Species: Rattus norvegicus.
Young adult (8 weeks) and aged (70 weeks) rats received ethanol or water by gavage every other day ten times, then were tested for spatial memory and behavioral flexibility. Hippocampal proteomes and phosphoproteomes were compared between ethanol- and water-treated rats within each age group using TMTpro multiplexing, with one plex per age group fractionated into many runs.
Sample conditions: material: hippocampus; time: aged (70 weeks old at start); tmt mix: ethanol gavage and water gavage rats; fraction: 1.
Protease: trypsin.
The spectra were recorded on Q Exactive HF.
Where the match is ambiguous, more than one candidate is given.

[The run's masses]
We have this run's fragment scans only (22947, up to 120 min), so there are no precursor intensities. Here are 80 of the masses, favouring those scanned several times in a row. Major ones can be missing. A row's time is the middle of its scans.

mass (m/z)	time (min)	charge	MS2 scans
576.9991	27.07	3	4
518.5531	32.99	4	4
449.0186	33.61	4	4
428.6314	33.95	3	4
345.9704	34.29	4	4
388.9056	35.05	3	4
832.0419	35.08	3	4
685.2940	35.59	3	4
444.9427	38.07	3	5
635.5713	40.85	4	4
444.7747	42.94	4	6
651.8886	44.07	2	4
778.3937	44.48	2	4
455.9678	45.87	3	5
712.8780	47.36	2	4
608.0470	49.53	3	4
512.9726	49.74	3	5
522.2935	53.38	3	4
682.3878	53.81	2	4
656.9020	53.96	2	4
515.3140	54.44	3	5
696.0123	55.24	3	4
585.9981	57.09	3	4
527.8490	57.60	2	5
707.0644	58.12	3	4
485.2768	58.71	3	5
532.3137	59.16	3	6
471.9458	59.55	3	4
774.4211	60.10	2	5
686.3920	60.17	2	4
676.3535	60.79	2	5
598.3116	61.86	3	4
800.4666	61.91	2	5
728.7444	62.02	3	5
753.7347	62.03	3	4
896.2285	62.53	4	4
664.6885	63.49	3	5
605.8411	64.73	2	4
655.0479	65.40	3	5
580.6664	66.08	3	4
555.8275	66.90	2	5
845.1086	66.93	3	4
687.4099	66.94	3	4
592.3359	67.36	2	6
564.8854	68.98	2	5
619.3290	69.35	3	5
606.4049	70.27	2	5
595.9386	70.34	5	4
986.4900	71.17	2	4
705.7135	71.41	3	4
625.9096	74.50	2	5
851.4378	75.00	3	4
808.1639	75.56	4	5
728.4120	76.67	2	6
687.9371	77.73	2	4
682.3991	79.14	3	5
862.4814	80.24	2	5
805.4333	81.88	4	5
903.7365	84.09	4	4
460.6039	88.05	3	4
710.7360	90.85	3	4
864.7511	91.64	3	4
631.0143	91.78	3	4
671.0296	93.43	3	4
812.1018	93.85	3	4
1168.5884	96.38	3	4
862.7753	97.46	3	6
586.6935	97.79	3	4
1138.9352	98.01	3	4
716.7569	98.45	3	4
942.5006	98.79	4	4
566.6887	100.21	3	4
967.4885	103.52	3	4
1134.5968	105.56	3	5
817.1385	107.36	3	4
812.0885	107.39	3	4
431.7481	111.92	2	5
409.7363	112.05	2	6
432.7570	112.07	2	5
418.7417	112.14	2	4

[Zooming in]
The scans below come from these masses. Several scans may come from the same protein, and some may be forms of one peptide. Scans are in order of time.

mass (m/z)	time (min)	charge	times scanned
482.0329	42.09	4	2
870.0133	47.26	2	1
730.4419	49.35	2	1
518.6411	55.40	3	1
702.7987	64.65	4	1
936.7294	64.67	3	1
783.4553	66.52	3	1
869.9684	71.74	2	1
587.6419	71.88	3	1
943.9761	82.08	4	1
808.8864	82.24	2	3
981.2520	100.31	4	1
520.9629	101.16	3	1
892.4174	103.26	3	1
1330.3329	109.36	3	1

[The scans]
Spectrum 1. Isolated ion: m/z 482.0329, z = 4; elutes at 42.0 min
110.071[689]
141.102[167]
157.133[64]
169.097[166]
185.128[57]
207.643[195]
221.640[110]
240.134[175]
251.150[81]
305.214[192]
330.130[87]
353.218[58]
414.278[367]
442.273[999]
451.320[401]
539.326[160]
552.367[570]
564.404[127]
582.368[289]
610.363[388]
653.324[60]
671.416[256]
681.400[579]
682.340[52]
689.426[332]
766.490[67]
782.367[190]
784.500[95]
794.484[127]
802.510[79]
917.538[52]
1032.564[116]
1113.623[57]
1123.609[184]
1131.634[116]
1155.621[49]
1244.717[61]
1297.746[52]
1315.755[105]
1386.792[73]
Putative peptide: [TMTpro]-HPAAIVDDLHTK[TMTpro]
Probability correct: 0.99
Peak identities:
y1+ 451.320
y2+ 552.367
y3+ 689.426
y4+ 802.510
y5+ 917.538
y6+ 1032.564
y7+ 1131.634
y8+ 1244.717
y9+ 1315.755
y10+ 1386.792
b1+ 442.273
b1++ 221.640
b2+ 539.326
b3+ 610.363
b4+ 681.400
b5+ 794.484
b8+ 1123.609
y3-H2O+ 671.416
y4-H2O+ 784.500
y7-H2O+ 1113.623
y9-H2O+ 1297.746
a1+ 414.278
a3+ 582.368
a5+ 766.490
int. PA-CO 141.102
int. AI-CO 157.133
int. PA 169.097
int. AI 185.128
int. PAA 240.134
int. LH 251.150
int. VDD 330.130
int. PAAI 353.218
immonium H 110.071
intact tag 305.214

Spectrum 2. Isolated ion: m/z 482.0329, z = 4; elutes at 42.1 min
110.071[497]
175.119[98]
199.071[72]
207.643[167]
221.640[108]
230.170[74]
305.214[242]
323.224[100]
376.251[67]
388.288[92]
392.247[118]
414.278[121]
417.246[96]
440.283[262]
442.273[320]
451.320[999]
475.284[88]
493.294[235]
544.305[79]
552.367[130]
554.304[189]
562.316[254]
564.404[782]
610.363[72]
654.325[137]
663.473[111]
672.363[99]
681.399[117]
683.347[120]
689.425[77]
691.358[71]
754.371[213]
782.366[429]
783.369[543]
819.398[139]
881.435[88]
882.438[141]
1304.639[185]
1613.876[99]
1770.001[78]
Same precursor as scan 1 and at about the same time. Shared peaks include that scan's b1+, b1++, b3+, b4+, y1+, y2+ and y3+.
Putative peptide: [TMTpro]-HPAAIVDDLHTK[TMTpro]
Probability correct: 0.99
Peak identities:
y1+ 451.320
y2+ 552.367
y3+ 689.425
b1+ 442.273
b1++ 221.640
b3+ 610.363
b4+ 681.399
a1+ 414.278
immonium H 110.071
intact tag 305.214

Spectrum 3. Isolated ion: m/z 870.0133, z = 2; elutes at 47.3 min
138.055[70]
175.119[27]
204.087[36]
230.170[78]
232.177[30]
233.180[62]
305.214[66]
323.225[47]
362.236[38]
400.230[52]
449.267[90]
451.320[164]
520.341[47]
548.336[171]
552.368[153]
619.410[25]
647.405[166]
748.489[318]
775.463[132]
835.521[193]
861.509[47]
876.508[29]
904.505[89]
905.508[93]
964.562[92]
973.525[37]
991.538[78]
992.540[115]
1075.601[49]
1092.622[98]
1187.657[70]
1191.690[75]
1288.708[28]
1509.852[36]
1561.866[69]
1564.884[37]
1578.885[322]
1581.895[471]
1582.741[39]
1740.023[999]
Putative peptide: [TMTpro]-GSVVQESPVTK[TMTpro]
Probability correct: 0.99
Peak identities:
y1+ 451.320
y2+ 552.368
y4+ 748.489
y5+ 835.521
y6+ 964.562
y7+ 1092.622
y8+ 1191.690
b1+ 362.236
b2+ 449.267
b3+ 548.336
b4+ 647.405
b5+ 775.463
b6+ 904.505
b7+ 991.538
b9+ 1187.657
b10+ 1288.708
y7-NH3+ 1075.601
b7-H2O+ 973.525
a3+ 520.341
a4+ 619.410
a6+ 876.508
intact tag 305.214
b6+ 13C 905.508

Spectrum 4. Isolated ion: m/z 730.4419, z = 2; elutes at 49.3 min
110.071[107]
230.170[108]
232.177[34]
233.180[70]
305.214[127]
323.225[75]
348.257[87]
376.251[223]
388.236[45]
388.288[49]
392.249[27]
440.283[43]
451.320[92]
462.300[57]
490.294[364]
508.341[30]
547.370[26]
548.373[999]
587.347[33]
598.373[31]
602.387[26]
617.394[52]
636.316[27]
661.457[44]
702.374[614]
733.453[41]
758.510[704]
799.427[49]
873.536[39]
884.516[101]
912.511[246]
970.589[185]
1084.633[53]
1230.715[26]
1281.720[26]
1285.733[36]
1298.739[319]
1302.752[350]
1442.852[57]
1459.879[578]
Putative peptide: [TMTpro]-ANPDPLPK[TMTpro]
Probability correct: 0.99
Peak identities:
y1+ 451.320
y2+ 548.373
y3+ 661.457
y4+ 758.510
y5+ 873.536
y6+ 970.589
y7+ 1084.633
b1+ 376.251
b2+ 490.294
b3+ 587.347
b4+ 702.374
b5+ 799.427
b6+ 912.511
a1+ 348.257
a2+ 462.300
a6+ 884.516
precursor+ 1459.879
intact tag 305.214

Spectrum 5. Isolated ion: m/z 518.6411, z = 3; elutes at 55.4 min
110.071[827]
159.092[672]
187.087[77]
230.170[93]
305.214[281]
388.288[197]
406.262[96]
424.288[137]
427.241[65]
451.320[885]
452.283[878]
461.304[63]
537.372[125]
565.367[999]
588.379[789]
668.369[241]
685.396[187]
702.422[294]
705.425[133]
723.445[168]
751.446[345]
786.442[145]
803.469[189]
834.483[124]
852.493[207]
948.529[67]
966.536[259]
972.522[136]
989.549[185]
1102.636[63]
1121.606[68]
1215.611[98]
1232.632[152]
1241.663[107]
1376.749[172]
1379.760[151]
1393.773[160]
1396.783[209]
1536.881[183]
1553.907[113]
Putative peptide: [TMTpro]-FIWTNHK[TMTpro]
Probability correct: 0.99
Peak identities:
y1+ 451.320
y2+ 588.379
y3+ 702.422
y4+ 803.469
y5+ 989.549
y6+ 1102.636
b1+ 452.283
b2+ 565.367
b3+ 751.446
b4+ 852.493
b5+ 966.536
y3-NH3+ 685.396
y4-NH3+ 786.442
y5-NH3+ 972.522
b4-H2O+ 834.483
b5-H2O+ 948.529
a1+ 424.288
a2+ 537.372
a3+ 723.445
precursor+ 1553.907
immonium H 110.071
immonium W 159.092
intact tag 305.214

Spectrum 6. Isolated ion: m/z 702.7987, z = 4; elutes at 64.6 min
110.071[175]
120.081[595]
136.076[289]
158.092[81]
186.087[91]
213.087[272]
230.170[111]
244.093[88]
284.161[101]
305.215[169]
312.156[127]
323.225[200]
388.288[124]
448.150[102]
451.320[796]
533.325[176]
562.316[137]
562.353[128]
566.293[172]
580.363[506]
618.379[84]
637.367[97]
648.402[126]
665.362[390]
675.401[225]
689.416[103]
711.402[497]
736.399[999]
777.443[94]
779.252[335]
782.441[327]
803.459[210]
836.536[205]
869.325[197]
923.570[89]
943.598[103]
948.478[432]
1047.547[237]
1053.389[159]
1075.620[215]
Putative peptide: NADM[Oxidation]SEDMQQDAVDC[Carbamidomethyl]ATQAMEK[TMTpro]
Probability correct: 0.90
Peak identities:
y1+ 451.320
y2+ 580.363
y3+ 711.402
y4+ 782.441
b2+ 186.087
b4+ 448.150
b7+ 779.252
y2-H2O+ 562.353
a2+ 158.092
intact tag 305.215

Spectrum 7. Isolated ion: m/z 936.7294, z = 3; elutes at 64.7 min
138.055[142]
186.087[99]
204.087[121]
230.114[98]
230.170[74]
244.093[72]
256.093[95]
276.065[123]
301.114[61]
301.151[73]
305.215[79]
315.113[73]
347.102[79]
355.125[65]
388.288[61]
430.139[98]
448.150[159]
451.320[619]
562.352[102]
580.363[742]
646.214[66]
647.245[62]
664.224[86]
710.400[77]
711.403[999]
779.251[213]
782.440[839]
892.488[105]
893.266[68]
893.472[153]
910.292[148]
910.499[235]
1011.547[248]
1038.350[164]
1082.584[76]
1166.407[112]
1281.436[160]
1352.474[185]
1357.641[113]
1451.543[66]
The same neutral mass as scan 6, at another charge and at about the same time. The peaks in common include that scan's b2+, b4+, b7+, y1+, y2+, y3+ and y4+.
Putative peptide: NADM[Oxidation]SEDMQQDAVDC[Carbamidomethyl]ATQAMEK[TMTpro]
Probability correct: 0.99
Peak identities:
y1+ 451.320
y2+ 580.363
y3+ 711.403
y4+ 782.440
y5+ 910.499
y6+ 1011.547
y7+ 1082.584
y9+ 1357.641
b2+ 186.087
b3+ 301.114
b4+ 448.150
b6+ 664.224
b7+ 779.251
b8+ 910.292
b9+ 1038.350
b10+ 1166.407
b11+ 1281.436
b12+ 1352.474
b13+ 1451.543
y2-H2O+ 562.352
y5-H2O+ 892.488
y5-NH3+ 893.472
b4-H2O+ 430.139
b6-H2O+ 646.214
b8-NH3+ 893.266
int. TQ 230.114
int. QD 244.093
int. DC[Carbamidomethyl] 276.065
int. ATQ 301.151
int. DC[Carbamidomethyl]A 347.102
intact tag 305.215

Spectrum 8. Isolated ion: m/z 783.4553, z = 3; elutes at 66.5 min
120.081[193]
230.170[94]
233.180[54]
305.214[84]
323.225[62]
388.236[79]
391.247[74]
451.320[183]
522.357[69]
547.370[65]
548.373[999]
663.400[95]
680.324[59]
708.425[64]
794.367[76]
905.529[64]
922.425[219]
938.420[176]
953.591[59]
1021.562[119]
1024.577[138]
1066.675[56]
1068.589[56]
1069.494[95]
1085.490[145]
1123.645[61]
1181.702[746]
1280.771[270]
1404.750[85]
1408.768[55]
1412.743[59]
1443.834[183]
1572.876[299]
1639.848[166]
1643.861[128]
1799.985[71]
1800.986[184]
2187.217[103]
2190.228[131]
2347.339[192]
Putative peptide: [TMTpro]-K[TMTpro]ESLDVYELDPK[TMTpro]
Probability correct: 0.99
Peak identities:
y1+ 451.320
y2+ 548.373
y3+ 663.400
y5+ 905.529
y6+ 1068.589
b3+ 953.591
b4+ 1066.675
b5+ 1181.702
b6+ 1280.771
b7+ 1443.834
b8+ 1572.876
b10+ 1800.986
intact tag 305.214

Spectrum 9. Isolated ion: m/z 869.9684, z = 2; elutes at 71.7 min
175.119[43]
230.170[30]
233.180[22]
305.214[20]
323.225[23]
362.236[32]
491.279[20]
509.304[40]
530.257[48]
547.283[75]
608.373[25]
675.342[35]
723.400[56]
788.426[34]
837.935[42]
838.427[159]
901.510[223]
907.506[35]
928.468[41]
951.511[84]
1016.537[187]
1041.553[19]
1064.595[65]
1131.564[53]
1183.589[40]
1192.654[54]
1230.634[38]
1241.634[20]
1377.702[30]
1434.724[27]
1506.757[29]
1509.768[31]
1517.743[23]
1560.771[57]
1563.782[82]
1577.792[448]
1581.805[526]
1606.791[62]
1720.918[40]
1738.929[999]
Putative peptide: [TMTpro]-GFVDDIIQPSSTR
Probability correct: 0.99
Peak identities:
y1+ 175.119
y5+ 547.283
y6+ 675.342
y7+ 788.426
y8+ 901.510
y9+ 1016.537
y10+ 1131.564
y11+ 1230.634
y12+ 1377.702
b1+ 362.236
b2+ 509.304
b3+ 608.373
b4+ 723.400
b5+ 838.427
b6+ 951.511
b7+ 1064.595
b8+ 1192.654
y5-NH3+ 530.257
precursor+ 1738.929
intact tag 305.214

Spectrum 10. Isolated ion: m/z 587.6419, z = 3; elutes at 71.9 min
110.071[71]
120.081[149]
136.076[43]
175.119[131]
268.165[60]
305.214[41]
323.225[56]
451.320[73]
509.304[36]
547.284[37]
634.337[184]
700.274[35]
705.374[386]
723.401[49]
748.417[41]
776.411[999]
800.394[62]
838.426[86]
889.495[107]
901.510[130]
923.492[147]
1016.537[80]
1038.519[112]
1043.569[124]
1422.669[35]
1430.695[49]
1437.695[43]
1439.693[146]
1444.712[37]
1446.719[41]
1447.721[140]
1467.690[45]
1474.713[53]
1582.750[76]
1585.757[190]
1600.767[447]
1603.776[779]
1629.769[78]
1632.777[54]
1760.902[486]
Putative peptide: [TMTpro]-GFVDDIIQPSSTR, carrying a sodium ion in place of a proton (+21.982 Da) at an undetermined site
Probability correct: 0.40
Peak identities:
y1+ 175.119
y5+ 547.284
y8+ 901.510
y9+ 1038.519
b2+ 509.304
b4+ 723.401
precursor+ 1760.902
immonium F 120.081
intact tag 305.214

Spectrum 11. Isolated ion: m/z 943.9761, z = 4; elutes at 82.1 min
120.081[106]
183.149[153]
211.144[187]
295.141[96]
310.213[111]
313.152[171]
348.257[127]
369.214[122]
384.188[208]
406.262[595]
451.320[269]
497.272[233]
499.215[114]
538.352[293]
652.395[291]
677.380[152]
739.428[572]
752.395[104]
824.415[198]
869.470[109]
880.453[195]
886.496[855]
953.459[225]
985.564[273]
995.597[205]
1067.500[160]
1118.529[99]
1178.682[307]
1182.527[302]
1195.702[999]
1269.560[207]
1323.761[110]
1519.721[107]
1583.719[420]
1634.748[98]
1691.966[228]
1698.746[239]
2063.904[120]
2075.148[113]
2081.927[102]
Putative peptide: [TMTpro]-TPSSM[Oxidation]ENDSSNLDPSQAPSLAQPLVFSNSK[TMTpro]
Probability correct: 0.99
Peak identities:
y1+ 451.320
y2+ 538.352
y3+ 652.395
y4+ 739.428
y5+ 886.496
y6+ 985.564
y8+ 1195.702
y9+ 1323.761
y13+ 1691.966
y17+ 2075.148
b1+ 406.262
b4+ 677.380
b5+ 824.415
b6+ 953.459
b7+ 1067.500
b8+ 1182.527
b9+ 1269.560
b12+ 1583.719
b13+ 1698.746
b17+ 2081.927
y5-NH3+ 869.470
y8-NH3+ 1178.682
b8-CH4SO+ 1118.529
b12-CH4SO+ 1519.721
b13-CH4SO+ 1634.748
b17-H2O+ 2063.904
int. PL-CO 183.149
int. PL 211.144
int. PSQ-H2O 295.141
int. PLV 310.213
int. PSQ 313.152
int. APSL 369.214
int. PSQA 384.188
int. PSLAQ 497.272
immonium F 120.081

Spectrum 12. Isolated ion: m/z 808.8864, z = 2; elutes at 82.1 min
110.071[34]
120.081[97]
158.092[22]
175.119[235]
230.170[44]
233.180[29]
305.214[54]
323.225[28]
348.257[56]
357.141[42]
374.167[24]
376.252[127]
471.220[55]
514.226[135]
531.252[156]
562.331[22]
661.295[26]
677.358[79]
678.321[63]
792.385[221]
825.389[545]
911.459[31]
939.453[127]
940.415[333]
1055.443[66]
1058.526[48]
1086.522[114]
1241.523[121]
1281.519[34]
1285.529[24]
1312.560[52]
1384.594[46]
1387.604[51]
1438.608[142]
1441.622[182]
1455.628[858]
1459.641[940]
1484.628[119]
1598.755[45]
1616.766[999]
Putative peptide: [TMTpro]-AWDDFFPGSDR
Probability correct: 0.99
Peak identities:
y1+ 175.119
y5+ 531.252
y6+ 678.321
y7+ 825.389
y8+ 940.415
y9+ 1055.443
y10+ 1241.523
b1+ 376.252
b2+ 562.331
b3+ 677.358
b4+ 792.385
b5+ 939.453
b6+ 1086.522
y1-NH3+ 158.092
y5-NH3+ 514.226
y6-NH3+ 661.295
a1+ 348.257
a5+ 911.459
a6+ 1058.526
precursor+ 1616.766
int. PGSD 357.141
immonium F 120.081
intact tag 305.214

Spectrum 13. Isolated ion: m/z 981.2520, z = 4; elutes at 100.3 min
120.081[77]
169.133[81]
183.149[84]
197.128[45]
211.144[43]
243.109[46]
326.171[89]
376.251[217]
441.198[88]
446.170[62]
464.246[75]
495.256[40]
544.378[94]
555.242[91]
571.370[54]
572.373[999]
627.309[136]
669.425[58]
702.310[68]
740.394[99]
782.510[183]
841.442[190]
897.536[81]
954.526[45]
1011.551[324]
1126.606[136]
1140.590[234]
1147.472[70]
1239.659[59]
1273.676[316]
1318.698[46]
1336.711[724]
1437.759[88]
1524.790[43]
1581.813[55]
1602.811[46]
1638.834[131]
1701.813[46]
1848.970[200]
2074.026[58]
Putative peptide: [TMTpro]-APVPIDDNFC[Carbamidomethyl]GLDINQPLGGSTPVEGLTLYTTSR
Probability correct: 0.99
Peak identities:
y4+ 464.246
y5+ 627.309
y6+ 740.394
y7+ 841.442
y8+ 954.526
y9+ 1011.551
y10+ 1140.590
y11+ 1239.659
y12+ 1336.711
y13+ 1437.759
y14+ 1524.790
y15+ 1581.813
y16+ 1638.834
y18+ 1848.970
b1+ 376.251
b3+ 572.373
b4+ 669.425
b5+ 782.510
b6+ 897.536
b8+ 1126.606
b9+ 1273.676
b16+ 2074.026
y12-H2O+ 1318.698
b13-NH3+ 1701.813
a3+ 544.378
int. PV-CO 169.133
int. PI-CO 183.149
int. PV 197.128
int. PI 211.144
int. NQ 243.109
int. PID 326.171
int. PIDD 441.198
int. C[Carbamidomethyl]GLD 446.170
int. PIDDN 555.242
int. PIDDNF 702.310
immonium F 120.081

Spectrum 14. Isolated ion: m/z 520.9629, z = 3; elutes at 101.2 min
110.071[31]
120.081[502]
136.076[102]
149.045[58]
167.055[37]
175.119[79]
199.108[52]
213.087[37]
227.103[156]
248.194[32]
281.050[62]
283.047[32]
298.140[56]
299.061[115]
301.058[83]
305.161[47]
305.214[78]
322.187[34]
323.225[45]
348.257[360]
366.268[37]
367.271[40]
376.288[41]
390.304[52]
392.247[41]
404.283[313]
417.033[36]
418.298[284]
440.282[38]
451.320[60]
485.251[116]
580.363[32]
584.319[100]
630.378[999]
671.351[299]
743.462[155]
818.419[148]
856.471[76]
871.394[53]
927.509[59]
Putative peptide: [TMTpro]-LPDIFSVYFR
Probability correct: 0.99
Peak identities:
y1+ 175.119
y2+ 322.187
y3+ 485.251
y4+ 584.319
y5+ 671.351
y6+ 818.419
b1+ 418.298
b3+ 630.378
b4+ 743.462
y2-NH3+ 305.161
a1+ 390.304
int. PD 213.087
immonium F 120.081
immonium Y 136.076
intact tag 305.214

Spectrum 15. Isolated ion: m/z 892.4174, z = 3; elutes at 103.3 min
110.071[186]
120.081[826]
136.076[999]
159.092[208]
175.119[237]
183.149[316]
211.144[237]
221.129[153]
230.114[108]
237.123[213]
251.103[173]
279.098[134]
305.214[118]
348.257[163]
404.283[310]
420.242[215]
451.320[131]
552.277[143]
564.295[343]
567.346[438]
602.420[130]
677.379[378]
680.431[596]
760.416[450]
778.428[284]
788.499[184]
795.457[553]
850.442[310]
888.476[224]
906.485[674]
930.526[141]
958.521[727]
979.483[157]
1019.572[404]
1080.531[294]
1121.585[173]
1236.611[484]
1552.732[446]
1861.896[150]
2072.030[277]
Putative peptide: [TMTpro]-VYIN[Deamidated]YYDMNAANVGWNGSTFA
Probability correct: 0.90
Peak identities:
y2+ 237.123
b1+ 404.283
b2+ 567.346
b3+ 680.431
b4+ 795.457
b5+ 958.521
b6+ 1121.585
b7+ 1236.611
b10+ 1552.732
b4-NH3+ 778.428
a5+ 930.526
int. N[Deamidated]Y-CO 251.103
int. N[Deamidated]Y 279.098
immonium F 120.081
immonium Y 136.076
immonium W 159.092
intact tag 305.214

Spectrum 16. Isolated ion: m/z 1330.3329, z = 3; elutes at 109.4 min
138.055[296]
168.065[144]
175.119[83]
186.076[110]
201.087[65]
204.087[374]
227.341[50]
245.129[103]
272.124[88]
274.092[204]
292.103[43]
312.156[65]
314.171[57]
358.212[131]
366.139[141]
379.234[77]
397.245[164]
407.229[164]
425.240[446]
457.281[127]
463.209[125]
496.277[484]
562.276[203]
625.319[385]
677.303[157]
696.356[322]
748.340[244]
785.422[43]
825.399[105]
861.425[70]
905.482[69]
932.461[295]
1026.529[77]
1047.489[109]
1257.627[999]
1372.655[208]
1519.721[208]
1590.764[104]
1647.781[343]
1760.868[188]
Putative peptide: not identified

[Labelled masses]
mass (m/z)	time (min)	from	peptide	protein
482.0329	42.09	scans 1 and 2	[TMTpro]-HPAAIVDDLHTK[TMTpro]	Bltp1
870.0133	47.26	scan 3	[TMTpro]-GSVVQESPVTK[TMTpro]	Bltp1
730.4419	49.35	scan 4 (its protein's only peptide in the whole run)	[TMTpro]-ANPDPLPK[TMTpro]	Cacna1a (rests on one peptide)
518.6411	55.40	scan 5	[TMTpro]-FIWTNHK[TMTpro]	Ndufa12
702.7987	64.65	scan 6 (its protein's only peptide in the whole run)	NADM[Oxidation]SEDMQQDAVDC[Carbamidomethyl]ATQAMEK[TMTpro]	Dynll2 (rests on one peptide)
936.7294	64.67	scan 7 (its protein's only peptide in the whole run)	NADM[Oxidation]SEDMQQDAVDC[Carbamidomethyl]ATQAMEK[TMTpro]	Dynll2 (rests on one peptide)
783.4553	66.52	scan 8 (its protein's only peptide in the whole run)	[TMTpro]-K[TMTpro]ESLDVYELDPK[TMTpro]	Asah1 (rests on one peptide)
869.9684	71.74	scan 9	[TMTpro]-GFVDDIIQPSSTR	Pccb
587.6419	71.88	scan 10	[TMTpro]-GFVDDIIQPSSTR plus a sodium ion in place of a proton (+21.982 Da), site not determined (only a guess)	Pccb, if the peptide is right
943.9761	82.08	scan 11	[TMTpro]-TPSSM[Oxidation]ENDSSNLDPSQAPSLAQPLVFSNSK[TMTpro]	Ubap2l
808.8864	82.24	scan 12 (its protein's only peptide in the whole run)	[TMTpro]-AWDDFFPGSDR	Arl6ip5 (rests on one peptide)
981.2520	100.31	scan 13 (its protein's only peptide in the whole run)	[TMTpro]-APVPIDDNFC[Carbamidomethyl]GLDINQPLGGSTPVEGLTLYTTSR	Plxna2 (rests on one peptide)
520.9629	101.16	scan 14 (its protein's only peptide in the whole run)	[TMTpro]-LPDIFSVYFR	Trip12 (rests on one peptide)
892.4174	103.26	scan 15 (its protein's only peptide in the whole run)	[TMTpro]-VYIN[Deamidated]YYDMNAANVGWNGSTFA	Mif (rests on one peptide)
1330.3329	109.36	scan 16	unassigned	-

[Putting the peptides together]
- Scans 1, 2 and 3: 2 peptides of Bridge-like lipid transfer protein family member 1 (Bltp1, A0A096MJT6). These scans cover residues 1652-1663 and 2362-2372 of its 5027 residues.